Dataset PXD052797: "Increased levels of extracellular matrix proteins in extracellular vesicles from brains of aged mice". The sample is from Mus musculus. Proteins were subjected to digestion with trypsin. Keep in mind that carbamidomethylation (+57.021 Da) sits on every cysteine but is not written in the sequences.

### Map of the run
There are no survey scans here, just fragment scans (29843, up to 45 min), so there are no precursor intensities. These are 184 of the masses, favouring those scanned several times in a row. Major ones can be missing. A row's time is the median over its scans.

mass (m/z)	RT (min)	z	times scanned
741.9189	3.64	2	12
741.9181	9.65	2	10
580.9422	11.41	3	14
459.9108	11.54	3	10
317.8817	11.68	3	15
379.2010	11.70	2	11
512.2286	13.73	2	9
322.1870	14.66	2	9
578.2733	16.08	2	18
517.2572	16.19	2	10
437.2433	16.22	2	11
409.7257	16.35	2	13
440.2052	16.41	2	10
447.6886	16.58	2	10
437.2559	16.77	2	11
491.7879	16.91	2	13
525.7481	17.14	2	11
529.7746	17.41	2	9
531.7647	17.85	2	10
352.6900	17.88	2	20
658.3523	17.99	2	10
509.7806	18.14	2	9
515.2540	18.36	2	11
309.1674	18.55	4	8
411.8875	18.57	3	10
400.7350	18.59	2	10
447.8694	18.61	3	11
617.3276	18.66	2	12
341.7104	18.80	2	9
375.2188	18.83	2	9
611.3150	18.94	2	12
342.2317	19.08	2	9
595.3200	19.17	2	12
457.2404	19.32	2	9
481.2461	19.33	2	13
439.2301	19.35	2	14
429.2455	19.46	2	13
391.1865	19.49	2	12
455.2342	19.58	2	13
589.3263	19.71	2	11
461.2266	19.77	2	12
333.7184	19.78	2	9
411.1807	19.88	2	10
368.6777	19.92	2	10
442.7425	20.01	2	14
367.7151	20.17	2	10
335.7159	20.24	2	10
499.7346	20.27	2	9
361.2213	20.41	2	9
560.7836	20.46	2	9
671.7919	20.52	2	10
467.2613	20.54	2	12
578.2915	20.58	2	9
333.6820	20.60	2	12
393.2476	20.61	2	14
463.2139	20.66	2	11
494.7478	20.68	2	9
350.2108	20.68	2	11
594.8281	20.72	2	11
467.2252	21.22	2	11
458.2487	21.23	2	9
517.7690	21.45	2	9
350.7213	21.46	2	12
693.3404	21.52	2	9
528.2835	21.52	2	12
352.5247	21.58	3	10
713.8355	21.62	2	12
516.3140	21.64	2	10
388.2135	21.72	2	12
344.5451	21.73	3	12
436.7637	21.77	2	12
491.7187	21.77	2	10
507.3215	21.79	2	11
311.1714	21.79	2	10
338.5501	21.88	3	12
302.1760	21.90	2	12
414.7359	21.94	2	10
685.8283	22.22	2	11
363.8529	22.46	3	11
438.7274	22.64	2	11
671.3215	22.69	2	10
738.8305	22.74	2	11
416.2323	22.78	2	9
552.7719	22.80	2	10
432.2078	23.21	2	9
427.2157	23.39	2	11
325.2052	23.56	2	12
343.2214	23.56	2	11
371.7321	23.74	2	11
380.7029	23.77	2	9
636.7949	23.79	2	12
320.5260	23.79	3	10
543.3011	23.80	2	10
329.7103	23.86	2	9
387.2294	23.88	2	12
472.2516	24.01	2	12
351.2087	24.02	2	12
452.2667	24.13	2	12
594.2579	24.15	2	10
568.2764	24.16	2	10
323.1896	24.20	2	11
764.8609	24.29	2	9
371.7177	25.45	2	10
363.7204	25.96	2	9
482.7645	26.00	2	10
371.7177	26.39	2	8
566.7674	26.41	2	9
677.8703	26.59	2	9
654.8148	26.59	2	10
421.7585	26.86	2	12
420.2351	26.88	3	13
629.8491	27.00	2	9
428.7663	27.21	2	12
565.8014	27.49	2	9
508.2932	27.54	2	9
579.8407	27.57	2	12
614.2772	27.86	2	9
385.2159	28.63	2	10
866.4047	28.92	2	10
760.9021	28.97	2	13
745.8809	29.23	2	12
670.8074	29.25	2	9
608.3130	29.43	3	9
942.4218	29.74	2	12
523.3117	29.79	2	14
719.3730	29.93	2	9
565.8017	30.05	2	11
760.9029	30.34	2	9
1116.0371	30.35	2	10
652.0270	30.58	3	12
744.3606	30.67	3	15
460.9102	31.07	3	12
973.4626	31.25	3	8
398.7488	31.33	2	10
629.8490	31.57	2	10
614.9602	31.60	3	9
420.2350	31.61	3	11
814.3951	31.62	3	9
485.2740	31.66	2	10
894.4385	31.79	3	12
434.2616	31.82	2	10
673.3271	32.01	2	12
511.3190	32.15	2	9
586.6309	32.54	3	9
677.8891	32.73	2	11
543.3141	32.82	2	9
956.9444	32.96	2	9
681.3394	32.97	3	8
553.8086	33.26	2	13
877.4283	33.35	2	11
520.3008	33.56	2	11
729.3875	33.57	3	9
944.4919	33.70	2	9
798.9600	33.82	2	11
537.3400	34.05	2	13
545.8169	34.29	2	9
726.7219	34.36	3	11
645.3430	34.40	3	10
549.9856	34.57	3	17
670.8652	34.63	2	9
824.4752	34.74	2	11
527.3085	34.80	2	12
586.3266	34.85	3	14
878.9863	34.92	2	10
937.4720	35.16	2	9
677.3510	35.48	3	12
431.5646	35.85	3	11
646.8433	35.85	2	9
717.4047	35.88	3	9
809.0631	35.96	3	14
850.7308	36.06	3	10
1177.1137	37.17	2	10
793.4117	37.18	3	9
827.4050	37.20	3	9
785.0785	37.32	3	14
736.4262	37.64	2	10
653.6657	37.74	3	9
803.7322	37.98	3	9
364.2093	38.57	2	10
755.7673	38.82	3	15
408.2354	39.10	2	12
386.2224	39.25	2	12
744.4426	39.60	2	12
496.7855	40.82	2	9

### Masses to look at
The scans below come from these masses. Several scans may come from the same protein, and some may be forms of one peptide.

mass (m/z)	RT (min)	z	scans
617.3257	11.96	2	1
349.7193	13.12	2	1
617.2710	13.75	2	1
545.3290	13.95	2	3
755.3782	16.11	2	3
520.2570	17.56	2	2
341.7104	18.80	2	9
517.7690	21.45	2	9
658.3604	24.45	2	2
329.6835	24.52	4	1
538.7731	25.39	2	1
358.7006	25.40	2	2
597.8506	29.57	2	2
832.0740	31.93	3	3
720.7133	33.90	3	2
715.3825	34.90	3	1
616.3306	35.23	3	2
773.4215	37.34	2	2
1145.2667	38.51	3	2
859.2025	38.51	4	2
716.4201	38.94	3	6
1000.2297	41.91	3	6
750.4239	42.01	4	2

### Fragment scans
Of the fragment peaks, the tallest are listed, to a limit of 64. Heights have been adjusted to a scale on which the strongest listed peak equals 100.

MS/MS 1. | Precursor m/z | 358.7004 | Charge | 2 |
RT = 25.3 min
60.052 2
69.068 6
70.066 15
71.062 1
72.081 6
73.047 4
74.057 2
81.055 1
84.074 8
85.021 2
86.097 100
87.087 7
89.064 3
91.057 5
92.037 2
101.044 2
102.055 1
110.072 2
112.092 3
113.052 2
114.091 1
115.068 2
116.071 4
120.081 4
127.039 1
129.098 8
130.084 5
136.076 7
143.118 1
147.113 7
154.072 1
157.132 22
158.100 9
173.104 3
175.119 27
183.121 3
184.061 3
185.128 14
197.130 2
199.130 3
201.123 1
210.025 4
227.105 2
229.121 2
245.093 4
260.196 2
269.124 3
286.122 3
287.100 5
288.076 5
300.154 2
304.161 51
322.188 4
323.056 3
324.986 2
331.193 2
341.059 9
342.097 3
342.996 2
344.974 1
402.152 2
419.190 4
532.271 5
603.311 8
Call: LADNGVK - very likely
From: NACHT, LRR and PYD domains-containing protein 14 (Nlrp14, Q6B966)
Ions assigned:
  72.08 immonium V
  86.10 immonium L/I
  130.08 y(1)-NH3
  147.11 y(1)
  157.13 a(2)
  185.13 b(2)
  287.10 int(DNG)
  300.15 b(3)
  532.27 y(5)
  603.31 y(6)

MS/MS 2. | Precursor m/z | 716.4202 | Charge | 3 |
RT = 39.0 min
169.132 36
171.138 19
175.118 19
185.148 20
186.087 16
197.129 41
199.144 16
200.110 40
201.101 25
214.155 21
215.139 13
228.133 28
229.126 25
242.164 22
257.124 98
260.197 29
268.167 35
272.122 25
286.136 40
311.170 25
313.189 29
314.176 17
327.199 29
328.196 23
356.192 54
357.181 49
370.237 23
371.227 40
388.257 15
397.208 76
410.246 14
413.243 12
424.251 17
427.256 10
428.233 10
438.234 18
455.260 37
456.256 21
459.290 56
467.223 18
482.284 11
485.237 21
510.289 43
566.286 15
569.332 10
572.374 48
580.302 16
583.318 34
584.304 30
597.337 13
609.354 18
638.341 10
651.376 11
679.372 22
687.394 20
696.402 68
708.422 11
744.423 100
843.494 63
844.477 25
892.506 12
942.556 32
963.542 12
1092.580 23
Call: AGQVVQIPVAEIVVGDIAQIK - near certain
From: Plasma membrane calcium-transporting ATPase 2 (Atp2b2, Q9R0K7)
Ions assigned:
  169.13 int(PV-CO)
  186.09 int(GQ)
  197.13 int(PV)
  199.14 int(VV)
  228.13 int(QV)
  229.13 a(3)
  257.12 b(3)
  260.20 y(2)
  268.17 int(PVA)
  272.12 int(VGD)
  327.20 int(QVV)
  328.20 a(4)
  356.19 b(4)
  371.23 y(3)-NH3
  388.26 y(3)
  397.21 int(PVAE)
  413.24 y(8)-H2O++
  438.23 b(5)-NH3
  455.26 b(5)
  459.29 y(4)
  510.29 int(PVAEI)
  566.29 b(6)-NH3
  572.37 y(5)
  583.32 b(6)
  609.35 int(PVAEIV)
  679.37 b(7)-NH3
  687.39 y(6)
  696.40 b(7)
  744.42 y(7)
  843.49 y(8)
  942.56 y(9)

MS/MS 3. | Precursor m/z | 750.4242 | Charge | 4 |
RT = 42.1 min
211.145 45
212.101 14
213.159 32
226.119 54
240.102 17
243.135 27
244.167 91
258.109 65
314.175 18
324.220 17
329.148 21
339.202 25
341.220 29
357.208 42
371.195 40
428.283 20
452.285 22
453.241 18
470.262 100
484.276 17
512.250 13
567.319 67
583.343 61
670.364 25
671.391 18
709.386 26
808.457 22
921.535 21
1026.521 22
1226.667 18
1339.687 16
Call: IVQEIPQLLDAAASPLIAEQEVLEALPK - very likely
From: Neutral cholesterol ester hydrolase 1 (Nceh1, Q8BLF1)
Ions assigned:
  211.15 int(IP)
  213.16 b(2)
  226.12 int(PQ)
  243.14 int(EI)
  244.17 y(2)
  258.11 int(QE)
  329.15 int(AEQ)
  339.20 int(IPQ)
  341.22 b(3)
  371.20 int(QEI)
  428.28 y(4)
  452.29 int(IPQL)
  453.24 b(4)-NH3
  470.26 b(4)
  583.34 b(5)
  670.36 y(12)++
  808.46 b(7)
  921.54 b(8)
  1226.67 y(11)

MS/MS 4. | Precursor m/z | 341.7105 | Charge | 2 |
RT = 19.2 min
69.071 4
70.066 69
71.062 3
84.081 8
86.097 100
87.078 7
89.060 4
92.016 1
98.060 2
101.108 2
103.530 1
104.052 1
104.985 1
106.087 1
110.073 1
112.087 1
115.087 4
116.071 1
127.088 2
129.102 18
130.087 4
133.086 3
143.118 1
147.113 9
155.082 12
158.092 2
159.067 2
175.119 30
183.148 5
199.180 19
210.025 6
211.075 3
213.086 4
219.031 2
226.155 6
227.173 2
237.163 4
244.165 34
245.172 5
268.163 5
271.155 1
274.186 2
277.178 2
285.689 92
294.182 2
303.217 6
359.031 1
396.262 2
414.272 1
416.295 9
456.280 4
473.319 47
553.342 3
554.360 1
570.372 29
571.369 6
Call: unidentified

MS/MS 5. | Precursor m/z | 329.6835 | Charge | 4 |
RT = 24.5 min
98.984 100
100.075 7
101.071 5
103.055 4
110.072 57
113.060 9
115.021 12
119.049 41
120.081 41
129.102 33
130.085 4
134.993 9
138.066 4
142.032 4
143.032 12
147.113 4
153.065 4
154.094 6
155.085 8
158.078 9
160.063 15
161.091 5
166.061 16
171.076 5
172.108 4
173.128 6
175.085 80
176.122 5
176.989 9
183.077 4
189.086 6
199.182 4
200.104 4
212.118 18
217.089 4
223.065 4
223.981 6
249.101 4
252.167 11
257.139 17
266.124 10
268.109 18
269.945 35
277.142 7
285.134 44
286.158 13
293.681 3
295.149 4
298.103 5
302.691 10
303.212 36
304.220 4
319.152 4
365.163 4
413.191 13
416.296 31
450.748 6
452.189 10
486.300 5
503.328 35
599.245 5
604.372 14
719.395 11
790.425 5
Call: IFHQADTSLKR - near certain
From: Long-chain-fatty-acid--CoA ligase 6 (Acsl6, Q91WC3)
Ions assigned:
  101.07 immonium Q
  110.07 immonium H
  120.08 immonium F
  252.17 y(4)++
  302.69 y(5)++
  303.21 y(2)
  413.19 int(FHQ)
  416.30 y(3)
  450.75 y(8)-H2O++
  452.19 int(HQAD)
  486.30 y(4)-NH3
  503.33 y(4)
  604.37 y(5)
  719.40 y(6)

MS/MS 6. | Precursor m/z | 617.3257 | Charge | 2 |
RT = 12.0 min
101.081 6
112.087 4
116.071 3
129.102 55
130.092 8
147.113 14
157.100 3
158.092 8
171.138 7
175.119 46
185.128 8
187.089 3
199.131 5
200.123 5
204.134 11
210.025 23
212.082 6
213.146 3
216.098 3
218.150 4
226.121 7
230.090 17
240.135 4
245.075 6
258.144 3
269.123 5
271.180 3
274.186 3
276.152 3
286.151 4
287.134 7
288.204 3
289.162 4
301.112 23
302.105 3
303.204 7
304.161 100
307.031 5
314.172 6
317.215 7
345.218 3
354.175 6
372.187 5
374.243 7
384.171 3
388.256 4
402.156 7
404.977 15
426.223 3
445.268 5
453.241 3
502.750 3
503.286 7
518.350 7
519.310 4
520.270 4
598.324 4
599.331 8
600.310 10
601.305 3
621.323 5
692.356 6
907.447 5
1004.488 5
Call: KTPSQATSSQAK - very likely
From: Membrane-bound acylglycerophosphatidylinositol O-acyltransferase MBOAT7 (Mboat7, Q8CHK3)
Ions assigned:
  129.10 y(1)-H2O
  147.11 y(1)
  218.15 y(2)
  502.75 y(10)++
  520.27 y(5)
  621.32 y(6)
  692.36 y(7)
  907.45 y(9)
  1004.49 y(10)

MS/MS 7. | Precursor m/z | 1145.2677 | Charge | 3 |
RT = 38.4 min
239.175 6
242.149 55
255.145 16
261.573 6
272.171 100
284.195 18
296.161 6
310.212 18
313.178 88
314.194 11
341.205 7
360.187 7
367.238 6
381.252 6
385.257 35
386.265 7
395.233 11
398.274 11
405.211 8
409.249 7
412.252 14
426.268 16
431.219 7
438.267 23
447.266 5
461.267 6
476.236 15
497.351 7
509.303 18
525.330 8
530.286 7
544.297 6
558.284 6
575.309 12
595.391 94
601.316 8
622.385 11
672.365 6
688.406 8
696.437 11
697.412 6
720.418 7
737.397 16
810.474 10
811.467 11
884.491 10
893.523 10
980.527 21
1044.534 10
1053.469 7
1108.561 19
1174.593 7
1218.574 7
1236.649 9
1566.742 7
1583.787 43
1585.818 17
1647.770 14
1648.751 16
Call: LQALVYPVLQALDFNTPSYQQSM(ox)NTPILPR - very likely
From: Neutral cholesterol ester hydrolase 1 (Nceh1, Q8BLF1)
Ions assigned:
  242.15 b(2)
  255.15 y(2)-NH3
  272.17 y(2)
  284.20 int(ALV)
  296.16 b(3)-NH3
  310.21 int(PVL)
  360.19 int(VYP)
  385.26 y(3)
  398.27 a(4)
  409.25 b(4)-NH3
  412.25 int(QALV)
  426.27 b(4)
  438.27 int(PVLQ)
  509.30 int(PVLQA)
  525.33 b(5)
  595.39 y(5)
  622.39 int(PVLQAL)
  688.41 b(6)
  696.44 y(6)
  810.47 y(7)
  893.52 y(8)-CH4SO
  1044.53 y(9)

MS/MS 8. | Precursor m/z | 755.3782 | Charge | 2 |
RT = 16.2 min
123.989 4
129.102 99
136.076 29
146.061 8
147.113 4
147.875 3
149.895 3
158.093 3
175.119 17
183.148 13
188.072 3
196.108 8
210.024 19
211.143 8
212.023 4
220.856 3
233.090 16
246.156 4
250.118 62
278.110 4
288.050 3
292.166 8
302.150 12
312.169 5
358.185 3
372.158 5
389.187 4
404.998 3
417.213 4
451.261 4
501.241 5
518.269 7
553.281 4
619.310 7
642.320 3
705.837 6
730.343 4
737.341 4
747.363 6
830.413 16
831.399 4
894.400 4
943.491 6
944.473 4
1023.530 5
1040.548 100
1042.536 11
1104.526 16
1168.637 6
Call: NYKPIM(ox)QTTGNAR - near certain
From: Neutral cholesterol ester hydrolase 1 (Nceh1, Q8BLF1)
Ions assigned:
  136.08 immonium Y
  158.09 y(1)-NH3
  175.12 y(1)
  246.16 y(2)
  250.12 a(2)
  278.11 b(2)
  389.19 b(3)-NH3
  417.21 y(4)
  501.24 y(5)-NH3
  518.27 y(5)
  619.31 y(6)
  730.34 y(7)-NH3
  747.36 y(7)
  894.40 y(8)
  943.49 y(9)-CH4SO
  1104.53 y(10)
  1168.64 y(11)-CH4SO

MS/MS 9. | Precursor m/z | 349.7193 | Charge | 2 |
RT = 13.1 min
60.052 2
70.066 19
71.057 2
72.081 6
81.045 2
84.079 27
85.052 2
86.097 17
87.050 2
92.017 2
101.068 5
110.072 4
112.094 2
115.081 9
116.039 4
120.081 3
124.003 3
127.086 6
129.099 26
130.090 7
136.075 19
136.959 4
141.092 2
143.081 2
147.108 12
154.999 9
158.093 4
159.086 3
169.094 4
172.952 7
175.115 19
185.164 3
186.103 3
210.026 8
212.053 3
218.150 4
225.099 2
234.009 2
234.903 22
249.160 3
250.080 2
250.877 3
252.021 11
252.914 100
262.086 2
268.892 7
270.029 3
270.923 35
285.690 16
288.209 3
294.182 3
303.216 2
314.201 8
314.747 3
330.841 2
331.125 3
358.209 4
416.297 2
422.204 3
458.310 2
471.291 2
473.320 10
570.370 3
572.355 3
Call: AGPGLKR - near certain
From: Membrane-bound acylglycerophosphatidylinositol O-acyltransferase MBOAT7 (Mboat7, Q8CHK3)
Ions assigned:
  70.07 immonium P
  84.08 immonium K-NH3
  86.10 immonium L/I
  158.09 y(1)-NH3
  285.69 y(5)++
  303.22 y(2)
  314.20 y(6)++
  416.30 y(3)
  473.32 y(4)
  570.37 y(5)

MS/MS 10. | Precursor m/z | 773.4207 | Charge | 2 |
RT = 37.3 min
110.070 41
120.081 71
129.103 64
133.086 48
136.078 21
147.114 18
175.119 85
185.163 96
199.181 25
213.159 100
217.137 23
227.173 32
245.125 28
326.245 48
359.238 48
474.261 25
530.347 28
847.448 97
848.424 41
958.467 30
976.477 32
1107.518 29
Call: LVILMEPFEDALR - near certain
From: Long-chain-fatty-acid--CoA ligase 6 (Acsl6, Q91WC3)
Ions assigned:
  120.08 immonium F
  175.12 y(1)
  185.16 a(2)
  199.18 int(IL-CO)
  213.16 b(2)
  227.17 int(IL)
  326.25 b(3)
  359.24 y(3)
  474.26 y(4)
  958.47 y(8)-H2O
  976.48 y(8)
  1107.52 y(9)

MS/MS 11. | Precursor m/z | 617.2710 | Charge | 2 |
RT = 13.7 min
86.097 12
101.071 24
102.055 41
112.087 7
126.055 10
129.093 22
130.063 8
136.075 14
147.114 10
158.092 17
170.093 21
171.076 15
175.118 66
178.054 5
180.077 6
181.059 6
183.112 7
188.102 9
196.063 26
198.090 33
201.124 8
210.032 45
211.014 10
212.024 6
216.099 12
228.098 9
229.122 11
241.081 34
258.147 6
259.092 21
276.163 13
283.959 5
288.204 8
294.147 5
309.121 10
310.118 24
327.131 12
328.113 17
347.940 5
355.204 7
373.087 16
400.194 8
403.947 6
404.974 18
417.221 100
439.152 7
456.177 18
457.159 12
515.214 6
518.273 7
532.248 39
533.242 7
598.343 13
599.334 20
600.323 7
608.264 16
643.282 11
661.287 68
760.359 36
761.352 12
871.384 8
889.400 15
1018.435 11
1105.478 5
Call: QSEEVEDGGGAR - near certain
From: Long-chain-fatty-acid--CoA ligase 6 (Acsl6, Q91WC3)
Ions assigned:
  101.07 a(1)
  102.06 immonium E
  112.09 immonium R-NH3
  158.09 y(1)-NH3
  175.12 y(1)
  188.10 a(2)
  198.09 b(2)-H2O
  216.10 b(2)
  241.08 int(EE-H2O)
  259.09 int(EE)
  327.13 b(3)-H2O
  328.11 b(3)-NH3
  400.19 y(5)-NH3
  417.22 y(5)
  456.18 b(4)-H2O
  457.16 b(4)-NH3
  515.21 y(6)-NH3
  532.25 y(6)
  608.26 parent-H2O++
  643.28 y(7)-H2O
  661.29 y(7)
  760.36 y(8)
  871.38 y(9)-H2O
  889.40 y(9)
  1018.44 y(10)
  1105.48 y(11)

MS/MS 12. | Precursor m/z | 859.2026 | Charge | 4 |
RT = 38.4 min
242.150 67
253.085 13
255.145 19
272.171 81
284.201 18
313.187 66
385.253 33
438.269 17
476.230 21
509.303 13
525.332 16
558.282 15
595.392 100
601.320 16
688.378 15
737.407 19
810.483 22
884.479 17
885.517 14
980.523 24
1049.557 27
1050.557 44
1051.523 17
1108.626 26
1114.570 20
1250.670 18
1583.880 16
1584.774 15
Same neutral mass as scan 7, at another charge and at about the same time. Recurring here: scan 7's b(2), b(5), y(2), y(3), y(5) and y(7).
Call: LQALVYPVLQALDFNTPSYQQSM(ox)NTPILPR - toss-up
From: Neutral cholesterol ester hydrolase 1 (Nceh1, Q8BLF1), if the peptide is right
Ions assigned:
  242.15 b(2)
  255.15 y(2)-NH3
  272.17 y(2)
  313.19 b(3)
  385.25 y(3)
  438.27 int(PVLQ)
  525.33 b(5)
  595.39 y(5)
  810.48 y(7)
  1108.63 b(10)-NH3

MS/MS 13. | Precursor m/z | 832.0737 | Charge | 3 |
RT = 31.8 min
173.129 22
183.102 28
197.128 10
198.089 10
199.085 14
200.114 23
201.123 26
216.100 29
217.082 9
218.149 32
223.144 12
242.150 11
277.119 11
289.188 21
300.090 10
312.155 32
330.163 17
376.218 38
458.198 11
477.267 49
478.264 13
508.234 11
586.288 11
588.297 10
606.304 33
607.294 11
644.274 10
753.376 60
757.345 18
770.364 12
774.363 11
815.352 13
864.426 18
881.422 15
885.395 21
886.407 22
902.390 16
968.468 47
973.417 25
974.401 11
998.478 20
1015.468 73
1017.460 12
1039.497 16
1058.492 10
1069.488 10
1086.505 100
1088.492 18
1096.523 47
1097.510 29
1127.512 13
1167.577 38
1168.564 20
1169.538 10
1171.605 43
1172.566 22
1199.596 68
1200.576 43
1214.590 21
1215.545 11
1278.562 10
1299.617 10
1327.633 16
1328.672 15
Call: LSELDDRADALQAGASQFETSAAK - near certain
From: Vesicle-associated membrane protein 2 (Vamp2, P63044) (or a close relative)
Ions assigned:
  173.13 a(2)
  201.12 b(2)
  217.08 int(SE)
  218.15 y(2)
  242.15 int(LQ)
  277.12 int(FE)
  289.19 y(3)
  312.16 b(3)-H2O
  330.16 b(3)
  376.22 y(4)
  458.20 int(DDRA)
  477.27 y(5)
  508.23 b(9)++
  588.30 y(6)-H2O
  606.30 y(6)
  753.38 y(7)
  864.43 y(8)-NH3
  881.42 y(8)
  968.47 y(9)
  1015.47 b(9)
  1017.46 y(20)-H2O++
  1039.50 y(10)
  1069.49 b(10)-NH3
  1086.51 b(10)
  1096.52 y(11)
  1167.58 y(12)
  1199.60 b(11)
  1327.63 b(12)

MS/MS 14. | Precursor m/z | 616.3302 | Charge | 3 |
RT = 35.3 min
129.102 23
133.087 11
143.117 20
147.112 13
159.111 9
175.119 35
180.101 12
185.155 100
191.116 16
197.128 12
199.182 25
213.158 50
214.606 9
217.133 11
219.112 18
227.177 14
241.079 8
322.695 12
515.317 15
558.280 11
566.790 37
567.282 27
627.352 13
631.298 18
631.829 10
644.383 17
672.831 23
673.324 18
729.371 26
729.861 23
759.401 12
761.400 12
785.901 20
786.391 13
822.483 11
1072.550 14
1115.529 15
Call: LVILM(ox)EPFEDALRER - very likely
From: Long-chain-fatty-acid--CoA ligase 6 (Acsl6, Q91WC3)
Ions assigned:
  175.12 y(1)
  213.16 b(2)
  322.70 y(5)++
  558.28 y(9)-NH3++
  566.79 y(9)++
  627.35 y(5)-NH3
  644.38 y(5)

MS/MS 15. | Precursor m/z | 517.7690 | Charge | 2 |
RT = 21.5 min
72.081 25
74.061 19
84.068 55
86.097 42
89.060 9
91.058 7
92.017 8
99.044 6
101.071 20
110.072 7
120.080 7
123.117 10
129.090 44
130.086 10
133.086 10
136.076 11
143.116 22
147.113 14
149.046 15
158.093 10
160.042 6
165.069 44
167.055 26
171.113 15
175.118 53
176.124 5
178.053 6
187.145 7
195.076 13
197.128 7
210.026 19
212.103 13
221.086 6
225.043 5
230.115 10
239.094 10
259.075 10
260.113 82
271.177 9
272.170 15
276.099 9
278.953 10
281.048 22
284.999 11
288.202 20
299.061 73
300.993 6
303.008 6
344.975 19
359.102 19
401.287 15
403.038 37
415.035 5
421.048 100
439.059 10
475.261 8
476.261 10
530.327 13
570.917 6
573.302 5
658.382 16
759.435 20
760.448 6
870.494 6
Call: M(ox)QTQEILR - near certain
From: Long-chain-fatty-acid--CoA ligase 6 (Acsl6, Q91WC3)
Ions assigned:
  74.06 immonium T
  86.10 immonium L/I
  101.07 immonium Q
  158.09 y(1)-NH3
  175.12 y(1)
  176.12 y(1) 13C
  212.10 b(2)-CH4SO
  259.08 b(2)-NH3
  271.18 y(2)-NH3
  276.10 b(2)
  288.20 y(2)
  401.29 y(3)
  530.33 y(4)
  658.38 y(5)
  759.44 y(6)

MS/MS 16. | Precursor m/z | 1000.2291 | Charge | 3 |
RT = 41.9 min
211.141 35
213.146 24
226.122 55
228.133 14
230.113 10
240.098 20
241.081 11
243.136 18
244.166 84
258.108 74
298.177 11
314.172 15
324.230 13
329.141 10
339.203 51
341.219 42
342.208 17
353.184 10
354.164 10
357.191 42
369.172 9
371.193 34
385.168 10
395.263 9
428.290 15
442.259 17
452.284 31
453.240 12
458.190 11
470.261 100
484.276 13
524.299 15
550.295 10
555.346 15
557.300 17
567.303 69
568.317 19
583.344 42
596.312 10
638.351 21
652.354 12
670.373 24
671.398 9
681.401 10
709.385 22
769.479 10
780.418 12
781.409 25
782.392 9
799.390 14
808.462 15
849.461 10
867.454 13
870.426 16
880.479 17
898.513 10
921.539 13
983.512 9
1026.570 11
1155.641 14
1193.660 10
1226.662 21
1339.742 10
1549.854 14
The same neutral mass as scan 3, in a different charge state and at about the same time. The peaks in common include that scan's b(4), b(5), b(7), b(8), y(2), y(4), y(11) and y(12)++.
Call: IVQEIPQLLDAAASPLIAEQEVLEALPK - near certain
From: Neutral cholesterol ester hydrolase 1 (Nceh1, Q8BLF1)
Ions assigned:
  230.11 int(AAS)
  244.17 y(2)
  258.11 int(DAA)
  298.18 int(SPL)
  314.17 int(IAE)
  324.23 int(PLI)
  339.20 int(IPQ)
  341.22 b(3)
  353.18 int(QEI-H2O)
  371.19 int(QEI)
  395.26 int(PLIA)
  428.29 y(4)
  452.28 int(IPQL)
  453.24 b(4)-NH3
  458.19 int(AEQE)
  470.26 b(4)
  555.35 a(5)
  583.34 b(5)
  638.35 int(PQLLDA)
  670.37 y(12)++
  769.48 y(7)
  808.46 b(7)
  898.51 y(8)
  921.54 b(8)
  1026.57 y(9)
  1155.64 y(10)
  1226.66 y(11)
  1339.74 y(12)

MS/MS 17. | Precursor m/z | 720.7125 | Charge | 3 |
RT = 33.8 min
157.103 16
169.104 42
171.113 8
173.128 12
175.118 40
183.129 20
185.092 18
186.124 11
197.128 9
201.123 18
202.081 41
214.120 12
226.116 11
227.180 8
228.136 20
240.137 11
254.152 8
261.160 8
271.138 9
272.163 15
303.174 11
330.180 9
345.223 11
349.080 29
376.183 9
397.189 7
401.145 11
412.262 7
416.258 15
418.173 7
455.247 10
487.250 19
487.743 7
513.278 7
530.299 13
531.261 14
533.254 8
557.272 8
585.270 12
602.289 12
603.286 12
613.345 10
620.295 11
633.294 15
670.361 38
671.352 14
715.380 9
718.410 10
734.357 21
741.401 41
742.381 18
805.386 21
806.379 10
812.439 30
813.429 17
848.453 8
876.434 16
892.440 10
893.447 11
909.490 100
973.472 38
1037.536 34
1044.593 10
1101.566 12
Call: SNFSLAILNVGAPAAGM(ox)NAAVR - near certain
From: ATP-dependent 6-phosphofructokinase, liver type (Pfkl, P12382)
Ions assigned:
  175.12 y(1)
  202.08 b(2)
  226.12 int(GAP)
  271.14 int(NVG)
  345.22 y(3)
  416.26 y(4)
  418.17 b(4)-H2O
  455.25 y(10)-CH4SO++
  487.25 y(10)++
  513.28 y(5)-NH3
  530.30 y(5)
  531.26 b(5)-H2O
  602.29 b(6)-H2O
  603.29 b(6)-NH3
  620.30 b(6)
  670.36 y(7)-CH4SO
  715.38 b(7)-H2O
  734.36 y(7)
  805.39 y(8)
  876.43 y(9)
  909.49 y(10)-CH4SO
  973.47 y(10)
  1037.54 y(12)-CH4SO
  1101.57 y(12)

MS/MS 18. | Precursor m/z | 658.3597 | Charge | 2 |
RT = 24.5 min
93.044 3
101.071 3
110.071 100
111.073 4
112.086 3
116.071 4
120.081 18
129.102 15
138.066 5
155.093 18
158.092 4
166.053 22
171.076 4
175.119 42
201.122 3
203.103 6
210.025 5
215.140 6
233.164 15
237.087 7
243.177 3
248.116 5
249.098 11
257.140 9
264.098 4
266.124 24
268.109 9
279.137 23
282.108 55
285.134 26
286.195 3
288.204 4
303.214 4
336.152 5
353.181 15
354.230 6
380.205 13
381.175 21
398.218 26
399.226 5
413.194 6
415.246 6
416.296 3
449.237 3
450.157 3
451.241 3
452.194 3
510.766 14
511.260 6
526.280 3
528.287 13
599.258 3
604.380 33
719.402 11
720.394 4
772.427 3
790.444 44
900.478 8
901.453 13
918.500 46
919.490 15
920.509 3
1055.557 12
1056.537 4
The same neutral mass as scan 5, at another charge and at about the same time. Recurring here: that scan's y(2), y(3), y(5) and y(6).
Call: IFHQADTSLKR - near certain
From: Long-chain-fatty-acid--CoA ligase 6 (Acsl6, Q91WC3)
Ions assigned:
  101.07 immonium Q
  110.07 immonium H
  111.07 immonium H 13C
  112.09 immonium R-NH3
  120.08 immonium F
  158.09 y(1)-NH3
  175.12 y(1)
  201.12 int(SL)
  233.16 a(2)
  257.14 int(FH-CO)
  266.12 int(HQ)
  285.13 int(FH)
  303.21 y(2)
  380.21 b(3)-H2O
  398.22 b(3)
  413.19 int(FHQ)
  416.30 y(3)
  451.24 y(8)-NH3++
  526.28 b(4)
  528.29 y(9)++
  604.38 y(5)
  719.40 y(6)
  772.43 y(7)-H2O
  790.44 y(7)
  900.48 y(8)-H2O
  918.50 y(8)
  1055.56 y(9)

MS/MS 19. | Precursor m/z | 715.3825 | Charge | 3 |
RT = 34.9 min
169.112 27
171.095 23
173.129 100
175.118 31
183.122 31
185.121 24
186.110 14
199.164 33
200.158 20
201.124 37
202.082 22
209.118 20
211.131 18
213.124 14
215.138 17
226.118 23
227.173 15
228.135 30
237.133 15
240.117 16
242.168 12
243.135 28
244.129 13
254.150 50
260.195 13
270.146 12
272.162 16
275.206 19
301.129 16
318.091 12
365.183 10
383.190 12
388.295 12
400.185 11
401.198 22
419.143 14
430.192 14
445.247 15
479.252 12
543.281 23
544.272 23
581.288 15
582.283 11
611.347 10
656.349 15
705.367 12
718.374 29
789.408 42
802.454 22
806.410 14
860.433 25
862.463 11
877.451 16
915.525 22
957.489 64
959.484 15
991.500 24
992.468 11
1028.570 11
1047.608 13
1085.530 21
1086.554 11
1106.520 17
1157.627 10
Compared with scan 17, this peptide measures about 15.99 Da lighter. Recurring here: that scan's b(2) and y(1). Moved by the same mass, divided by the ion's charge: that scan's y(7) to 718.37, y(8) to 789.41, y(9) to 860.43, y(10) to 957.49, y(10)++ to 479.25.
Call: SNFSLAILNVGAPAAGMNAAVR - very likely
From: ATP-dependent 6-phosphofructokinase, liver type (Pfkl, P12382)
Ions assigned:
  175.12 y(1)
  202.08 b(2)
  479.25 y(10)++
  543.28 y(12)++
  718.37 y(7)
  789.41 y(8)
  860.43 y(9)
  957.49 y(10)

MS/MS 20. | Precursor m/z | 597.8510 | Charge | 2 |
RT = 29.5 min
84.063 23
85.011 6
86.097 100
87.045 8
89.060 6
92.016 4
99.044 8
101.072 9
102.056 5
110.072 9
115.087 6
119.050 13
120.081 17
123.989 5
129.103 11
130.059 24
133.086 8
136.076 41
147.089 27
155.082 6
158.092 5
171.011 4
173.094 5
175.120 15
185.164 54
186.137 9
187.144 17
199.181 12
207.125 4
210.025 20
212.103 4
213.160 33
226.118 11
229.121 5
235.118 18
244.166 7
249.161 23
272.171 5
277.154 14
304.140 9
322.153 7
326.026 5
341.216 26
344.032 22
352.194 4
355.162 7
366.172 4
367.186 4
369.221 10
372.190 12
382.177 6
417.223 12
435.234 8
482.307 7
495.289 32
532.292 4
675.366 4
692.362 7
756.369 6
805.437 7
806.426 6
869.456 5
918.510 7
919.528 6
Call: LVLLNM(ox)PGPPK - near certain
From: Solute carrier family 12 member 4 (Slc12a4, Q9JIS8) (or a close relative)
Ions assigned:
  86.10 immonium L/I
  129.10 y(1)-H2O
  185.16 a(2)
  213.16 b(2)
  244.17 y(2)
  341.22 y(3)
  435.23 y(8)++
  495.29 y(5)
  756.37 y(7)
  869.46 y(8)

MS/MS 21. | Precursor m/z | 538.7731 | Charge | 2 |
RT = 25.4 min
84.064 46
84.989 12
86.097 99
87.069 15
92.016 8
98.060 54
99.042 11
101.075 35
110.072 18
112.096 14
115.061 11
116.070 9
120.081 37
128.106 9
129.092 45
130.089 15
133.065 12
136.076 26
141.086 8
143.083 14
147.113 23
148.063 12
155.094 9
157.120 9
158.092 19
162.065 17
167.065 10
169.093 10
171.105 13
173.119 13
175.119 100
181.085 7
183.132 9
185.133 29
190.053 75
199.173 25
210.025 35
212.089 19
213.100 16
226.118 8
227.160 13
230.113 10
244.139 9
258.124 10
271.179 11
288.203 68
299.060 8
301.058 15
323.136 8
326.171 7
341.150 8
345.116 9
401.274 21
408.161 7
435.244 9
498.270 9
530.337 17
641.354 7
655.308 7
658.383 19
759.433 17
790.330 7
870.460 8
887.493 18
Relative to scan 15, the neutral mass is about 42.01 Da heavier. Recurring here: that scan's y(1), y(2), y(5) and y(6).
Call: (ac)-M(ox)QTQEILR - near certain
From: Long-chain-fatty-acid--CoA ligase 6 (Acsl6, Q91WC3)
Ions assigned:
  86.10 immonium L/I
  158.09 y(1)-NH3
  175.12 y(1)
  190.05 b(1)
  271.18 y(2)-NH3
  288.20 y(2)
  435.24 y(7)-H2O++
  658.38 y(5)
  759.43 y(6)
  870.46 y(7)-NH3
  887.49 y(7)

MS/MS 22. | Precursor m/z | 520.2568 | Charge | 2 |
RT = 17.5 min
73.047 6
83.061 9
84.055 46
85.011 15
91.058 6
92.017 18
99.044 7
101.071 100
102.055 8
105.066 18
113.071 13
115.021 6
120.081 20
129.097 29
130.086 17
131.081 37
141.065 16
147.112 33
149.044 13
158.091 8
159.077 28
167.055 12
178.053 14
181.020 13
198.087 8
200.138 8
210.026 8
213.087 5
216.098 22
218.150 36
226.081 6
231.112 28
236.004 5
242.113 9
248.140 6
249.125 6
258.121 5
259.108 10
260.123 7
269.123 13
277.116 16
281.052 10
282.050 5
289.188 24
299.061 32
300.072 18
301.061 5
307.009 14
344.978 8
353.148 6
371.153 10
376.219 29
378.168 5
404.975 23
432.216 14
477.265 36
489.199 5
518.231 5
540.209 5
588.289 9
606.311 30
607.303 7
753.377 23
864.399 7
Compared with scan 13, the neutral mass is about 1454.70 Da lighter. Shared peaks include that scan's y(2), y(3), y(4), y(5), y(6) and y(7).
Call: ASQFETSAAK - near certain
From: Vesicle-associated membrane protein 2 (Vamp2, P63044) (or a close relative)
Ions assigned:
  101.07 immonium Q
  102.06 immonium E
  120.08 immonium F
  130.09 y(1)-NH3
  131.08 a(2)
  141.07 b(2)-H2O
  147.11 y(1)
  159.08 b(2)
  200.14 y(2)-H2O
  218.15 y(2)
  242.11 int(TSA-H2O)
  260.12 int(TSA)
  269.12 b(3)-H2O
  289.19 y(3)
  376.22 y(4)
  378.17 int(FET)
  432.22 y(8)-H2O++
  477.27 y(5)
  588.29 y(6)-H2O
  606.31 y(6)
  753.38 y(7)
  864.40 y(8)-NH3

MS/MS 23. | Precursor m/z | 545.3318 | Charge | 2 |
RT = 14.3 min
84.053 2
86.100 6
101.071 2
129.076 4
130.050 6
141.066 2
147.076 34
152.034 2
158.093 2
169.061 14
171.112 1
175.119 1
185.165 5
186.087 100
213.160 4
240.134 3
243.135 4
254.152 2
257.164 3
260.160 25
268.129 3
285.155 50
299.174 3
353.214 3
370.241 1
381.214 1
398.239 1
Call: no reliable match

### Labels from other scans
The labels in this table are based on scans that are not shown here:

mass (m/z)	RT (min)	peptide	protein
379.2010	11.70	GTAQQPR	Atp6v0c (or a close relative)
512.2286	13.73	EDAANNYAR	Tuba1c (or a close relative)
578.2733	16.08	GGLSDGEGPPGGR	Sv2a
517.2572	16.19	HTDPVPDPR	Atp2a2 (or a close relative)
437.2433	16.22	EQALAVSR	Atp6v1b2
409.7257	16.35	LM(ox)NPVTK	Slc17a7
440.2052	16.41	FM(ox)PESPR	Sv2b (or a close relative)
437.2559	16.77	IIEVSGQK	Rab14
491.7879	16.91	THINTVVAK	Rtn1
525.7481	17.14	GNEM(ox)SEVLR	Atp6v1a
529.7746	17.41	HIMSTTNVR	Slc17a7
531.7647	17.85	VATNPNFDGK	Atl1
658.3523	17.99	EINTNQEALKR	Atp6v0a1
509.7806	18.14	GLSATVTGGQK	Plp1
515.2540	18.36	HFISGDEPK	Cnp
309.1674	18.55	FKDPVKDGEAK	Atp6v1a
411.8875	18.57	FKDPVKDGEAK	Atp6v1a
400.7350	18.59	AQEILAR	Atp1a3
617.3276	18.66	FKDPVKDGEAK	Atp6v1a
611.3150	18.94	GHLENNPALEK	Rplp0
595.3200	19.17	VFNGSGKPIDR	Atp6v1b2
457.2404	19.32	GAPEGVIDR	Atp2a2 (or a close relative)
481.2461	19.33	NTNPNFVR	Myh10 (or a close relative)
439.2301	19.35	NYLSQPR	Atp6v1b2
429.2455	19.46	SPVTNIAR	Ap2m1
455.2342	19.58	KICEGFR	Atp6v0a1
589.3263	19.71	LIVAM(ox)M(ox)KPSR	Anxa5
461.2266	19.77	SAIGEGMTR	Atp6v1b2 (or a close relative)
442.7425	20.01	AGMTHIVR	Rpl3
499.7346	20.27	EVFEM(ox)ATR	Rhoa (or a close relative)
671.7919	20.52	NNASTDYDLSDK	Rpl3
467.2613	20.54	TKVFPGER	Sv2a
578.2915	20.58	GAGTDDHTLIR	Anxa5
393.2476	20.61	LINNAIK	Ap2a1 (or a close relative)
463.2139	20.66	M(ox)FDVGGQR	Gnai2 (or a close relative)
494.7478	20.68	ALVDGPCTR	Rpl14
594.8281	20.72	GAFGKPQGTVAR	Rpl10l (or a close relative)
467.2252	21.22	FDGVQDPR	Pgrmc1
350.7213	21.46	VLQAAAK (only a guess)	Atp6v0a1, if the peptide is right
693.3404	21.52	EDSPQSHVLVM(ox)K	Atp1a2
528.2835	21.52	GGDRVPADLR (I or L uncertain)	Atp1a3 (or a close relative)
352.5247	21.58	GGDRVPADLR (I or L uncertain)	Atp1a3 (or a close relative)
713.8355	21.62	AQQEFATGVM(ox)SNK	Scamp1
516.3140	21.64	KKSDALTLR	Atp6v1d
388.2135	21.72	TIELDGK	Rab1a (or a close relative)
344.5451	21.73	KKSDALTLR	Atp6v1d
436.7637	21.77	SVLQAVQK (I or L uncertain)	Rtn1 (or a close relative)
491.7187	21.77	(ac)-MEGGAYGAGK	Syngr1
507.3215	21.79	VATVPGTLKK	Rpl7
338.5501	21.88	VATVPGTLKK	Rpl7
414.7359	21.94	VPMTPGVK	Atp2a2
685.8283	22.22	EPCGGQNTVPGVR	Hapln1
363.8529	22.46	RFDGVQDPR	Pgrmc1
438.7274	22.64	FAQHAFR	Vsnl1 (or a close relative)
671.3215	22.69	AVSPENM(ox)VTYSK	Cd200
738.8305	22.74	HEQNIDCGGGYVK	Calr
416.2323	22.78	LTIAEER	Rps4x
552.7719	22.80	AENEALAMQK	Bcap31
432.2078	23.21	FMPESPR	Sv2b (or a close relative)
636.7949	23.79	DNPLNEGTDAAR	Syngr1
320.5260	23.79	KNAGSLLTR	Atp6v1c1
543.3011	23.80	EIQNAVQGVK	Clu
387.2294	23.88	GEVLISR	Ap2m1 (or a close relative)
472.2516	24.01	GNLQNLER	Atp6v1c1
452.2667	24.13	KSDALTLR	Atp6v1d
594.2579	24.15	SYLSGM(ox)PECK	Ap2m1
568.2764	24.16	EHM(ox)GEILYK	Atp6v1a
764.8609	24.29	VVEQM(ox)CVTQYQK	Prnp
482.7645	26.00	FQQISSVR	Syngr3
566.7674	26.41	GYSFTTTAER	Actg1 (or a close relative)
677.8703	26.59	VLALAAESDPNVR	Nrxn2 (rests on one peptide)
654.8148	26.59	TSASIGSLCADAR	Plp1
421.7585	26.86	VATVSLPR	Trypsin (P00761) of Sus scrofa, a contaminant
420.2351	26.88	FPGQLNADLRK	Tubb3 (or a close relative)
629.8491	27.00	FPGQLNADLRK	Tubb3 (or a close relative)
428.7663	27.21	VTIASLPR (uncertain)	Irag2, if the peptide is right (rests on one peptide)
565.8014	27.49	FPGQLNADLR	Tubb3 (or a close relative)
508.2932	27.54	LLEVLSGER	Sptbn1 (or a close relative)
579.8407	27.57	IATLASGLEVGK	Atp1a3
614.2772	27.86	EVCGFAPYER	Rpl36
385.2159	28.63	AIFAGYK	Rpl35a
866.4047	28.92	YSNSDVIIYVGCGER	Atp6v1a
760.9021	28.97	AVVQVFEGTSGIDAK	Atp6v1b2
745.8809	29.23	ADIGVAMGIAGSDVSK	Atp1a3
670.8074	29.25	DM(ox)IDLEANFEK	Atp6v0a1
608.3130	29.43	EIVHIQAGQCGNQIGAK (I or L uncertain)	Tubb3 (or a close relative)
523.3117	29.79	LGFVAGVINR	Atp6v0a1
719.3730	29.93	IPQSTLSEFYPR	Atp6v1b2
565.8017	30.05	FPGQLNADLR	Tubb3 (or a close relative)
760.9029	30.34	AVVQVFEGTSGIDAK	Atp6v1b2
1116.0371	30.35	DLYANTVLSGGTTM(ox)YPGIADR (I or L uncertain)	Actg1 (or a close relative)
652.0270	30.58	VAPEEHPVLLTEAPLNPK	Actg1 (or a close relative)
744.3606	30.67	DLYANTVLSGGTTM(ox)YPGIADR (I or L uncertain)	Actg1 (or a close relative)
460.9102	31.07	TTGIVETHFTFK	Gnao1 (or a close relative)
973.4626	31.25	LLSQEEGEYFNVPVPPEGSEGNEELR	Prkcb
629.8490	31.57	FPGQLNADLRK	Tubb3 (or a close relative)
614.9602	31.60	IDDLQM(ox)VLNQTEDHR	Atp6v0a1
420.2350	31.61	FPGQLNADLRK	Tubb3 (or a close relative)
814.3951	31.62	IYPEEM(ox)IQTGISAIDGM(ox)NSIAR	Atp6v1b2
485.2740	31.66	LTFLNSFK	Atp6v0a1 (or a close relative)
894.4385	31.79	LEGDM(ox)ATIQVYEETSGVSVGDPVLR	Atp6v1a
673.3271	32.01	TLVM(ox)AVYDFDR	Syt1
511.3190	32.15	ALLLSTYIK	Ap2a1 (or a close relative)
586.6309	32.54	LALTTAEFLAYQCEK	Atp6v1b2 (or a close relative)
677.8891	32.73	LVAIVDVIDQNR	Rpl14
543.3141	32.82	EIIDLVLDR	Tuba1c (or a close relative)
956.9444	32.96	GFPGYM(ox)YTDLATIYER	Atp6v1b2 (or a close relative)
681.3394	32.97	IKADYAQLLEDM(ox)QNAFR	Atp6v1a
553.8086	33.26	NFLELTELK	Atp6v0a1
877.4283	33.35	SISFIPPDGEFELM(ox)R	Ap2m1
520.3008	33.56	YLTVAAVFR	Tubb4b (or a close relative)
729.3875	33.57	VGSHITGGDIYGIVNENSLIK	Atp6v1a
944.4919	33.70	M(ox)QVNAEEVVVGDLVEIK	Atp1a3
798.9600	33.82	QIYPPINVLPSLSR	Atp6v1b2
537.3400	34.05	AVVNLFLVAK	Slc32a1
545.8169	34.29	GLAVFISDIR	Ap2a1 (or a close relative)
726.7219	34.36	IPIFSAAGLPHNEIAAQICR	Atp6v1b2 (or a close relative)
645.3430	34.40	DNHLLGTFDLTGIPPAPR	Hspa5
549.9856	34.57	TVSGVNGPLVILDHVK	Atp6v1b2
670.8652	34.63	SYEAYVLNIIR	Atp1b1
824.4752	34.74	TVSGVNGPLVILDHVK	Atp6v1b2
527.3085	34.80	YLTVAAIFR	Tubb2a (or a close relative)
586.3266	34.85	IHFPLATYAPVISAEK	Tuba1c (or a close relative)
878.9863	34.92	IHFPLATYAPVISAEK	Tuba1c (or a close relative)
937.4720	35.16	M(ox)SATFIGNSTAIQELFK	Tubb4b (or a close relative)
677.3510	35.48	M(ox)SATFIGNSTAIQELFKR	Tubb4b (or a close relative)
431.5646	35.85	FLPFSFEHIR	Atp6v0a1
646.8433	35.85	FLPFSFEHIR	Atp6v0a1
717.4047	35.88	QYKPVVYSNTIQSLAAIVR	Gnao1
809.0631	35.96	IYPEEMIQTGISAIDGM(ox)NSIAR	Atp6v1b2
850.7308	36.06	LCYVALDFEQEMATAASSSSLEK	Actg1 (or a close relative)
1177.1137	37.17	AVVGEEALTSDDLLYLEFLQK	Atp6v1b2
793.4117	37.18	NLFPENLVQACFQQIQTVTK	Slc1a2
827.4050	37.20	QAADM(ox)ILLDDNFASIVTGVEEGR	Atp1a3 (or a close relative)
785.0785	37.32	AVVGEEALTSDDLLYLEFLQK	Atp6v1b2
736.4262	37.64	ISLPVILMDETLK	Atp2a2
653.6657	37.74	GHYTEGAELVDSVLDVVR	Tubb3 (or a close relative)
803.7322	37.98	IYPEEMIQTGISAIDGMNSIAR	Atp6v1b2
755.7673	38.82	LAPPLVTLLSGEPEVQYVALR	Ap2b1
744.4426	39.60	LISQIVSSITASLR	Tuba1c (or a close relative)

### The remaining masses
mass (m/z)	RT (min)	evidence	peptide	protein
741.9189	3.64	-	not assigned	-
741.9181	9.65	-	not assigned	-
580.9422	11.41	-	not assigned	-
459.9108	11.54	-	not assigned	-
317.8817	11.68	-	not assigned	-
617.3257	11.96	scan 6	KTPSQATSSQAK	Mboat7
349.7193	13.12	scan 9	AGPGLKR	Mboat7
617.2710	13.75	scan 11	QSEEVEDGGGAR	Acsl6
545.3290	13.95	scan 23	not assigned	-
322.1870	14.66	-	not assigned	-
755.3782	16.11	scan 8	NYKPIM(ox)QTTGNAR	Nceh1
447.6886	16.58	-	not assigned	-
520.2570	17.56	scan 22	ASQFETSAAK	Vamp2 (or a close relative)
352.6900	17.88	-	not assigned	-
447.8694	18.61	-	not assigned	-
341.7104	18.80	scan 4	not assigned	-
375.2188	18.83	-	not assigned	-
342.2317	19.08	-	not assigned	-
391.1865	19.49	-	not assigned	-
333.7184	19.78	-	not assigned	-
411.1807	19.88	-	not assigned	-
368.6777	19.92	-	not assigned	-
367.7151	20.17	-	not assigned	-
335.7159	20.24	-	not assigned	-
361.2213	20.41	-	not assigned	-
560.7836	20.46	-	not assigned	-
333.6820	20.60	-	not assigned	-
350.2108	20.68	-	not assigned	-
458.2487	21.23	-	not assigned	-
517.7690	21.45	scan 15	M(ox)QTQEILR	Acsl6
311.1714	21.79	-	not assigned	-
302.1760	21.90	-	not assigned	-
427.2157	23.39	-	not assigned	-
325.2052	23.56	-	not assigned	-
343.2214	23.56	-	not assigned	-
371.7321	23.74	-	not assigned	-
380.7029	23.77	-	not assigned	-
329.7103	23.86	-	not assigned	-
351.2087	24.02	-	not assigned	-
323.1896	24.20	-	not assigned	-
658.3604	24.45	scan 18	IFHQADTSLKR	Acsl6
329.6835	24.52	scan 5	IFHQADTSLKR	Acsl6
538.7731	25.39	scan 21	(ac)-M(ox)QTQEILR	Acsl6
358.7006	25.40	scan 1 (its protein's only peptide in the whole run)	LADNGVK	Nlrp14 (rests on one peptide)
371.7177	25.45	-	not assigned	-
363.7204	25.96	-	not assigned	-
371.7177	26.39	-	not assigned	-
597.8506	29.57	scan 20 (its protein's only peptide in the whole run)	LVLLNM(ox)PGPPK	Slc12a4 (or a close relative) (rests on one peptide)
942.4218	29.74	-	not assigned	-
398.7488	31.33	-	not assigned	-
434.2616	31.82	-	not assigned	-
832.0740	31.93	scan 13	LSELDDRADALQAGASQFETSAAK	Vamp2 (or a close relative)
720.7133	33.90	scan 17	SNFSLAILNVGAPAAGM(ox)NAAVR	Pfkl
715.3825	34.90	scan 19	SNFSLAILNVGAPAAGMNAAVR	Pfkl
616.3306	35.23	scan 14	LVILM(ox)EPFEDALRER	Acsl6
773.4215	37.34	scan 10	LVILMEPFEDALR	Acsl6
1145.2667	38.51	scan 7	LQALVYPVLQALDFNTPSYQQSM(ox)NTPILPR	Nceh1
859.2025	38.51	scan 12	LQALVYPVLQALDFNTPSYQQSM(ox)NTPILPR (uncertain)	Nceh1, if the peptide is right
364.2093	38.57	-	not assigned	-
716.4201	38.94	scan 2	AGQVVQIPVAEIVVGDIAQIK	Atp2b2
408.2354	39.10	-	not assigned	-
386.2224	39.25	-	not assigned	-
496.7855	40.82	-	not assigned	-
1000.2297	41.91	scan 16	IVQEIPQLLDAAASPLIAEQEVLEALPK	Nceh1
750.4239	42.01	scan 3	IVQEIPQLLDAAASPLIAEQEVLEALPK	Nceh1

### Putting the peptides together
- Scans 3, 7, 8 and 16: 3 peptides of Neutral cholesterol ester hydrolase 1 (Nceh1, Q8BLF1). These scans cover residues 216-245 and 299-339 of its 408 residues. Scan 12 may belong here too.
- Scans 5, 10, 11, 14, 15, 18 and 21: 5 peptides of Long-chain-fatty-acid--CoA ligase 6 (Acsl6, Q91WC3). These scans cover residues 1-8, 60-71, 223-237 and 377-387 of its 697 residues.
- Scans 6 and 9: 2 peptides of Membrane-bound acylglycerophosphatidylinositol O-acyltransferase MBOAT7 (Mboat7, Q8CHK3). These scans cover residues 25-31 and 456-467 of its 473 residues.
- Scans 13 and 22: 2 peptides of Vesicle-associated membrane protein 2 (Vamp2, P63044). These scans cover residues 60-83 of its 116 residues. Each could also come from a close relative.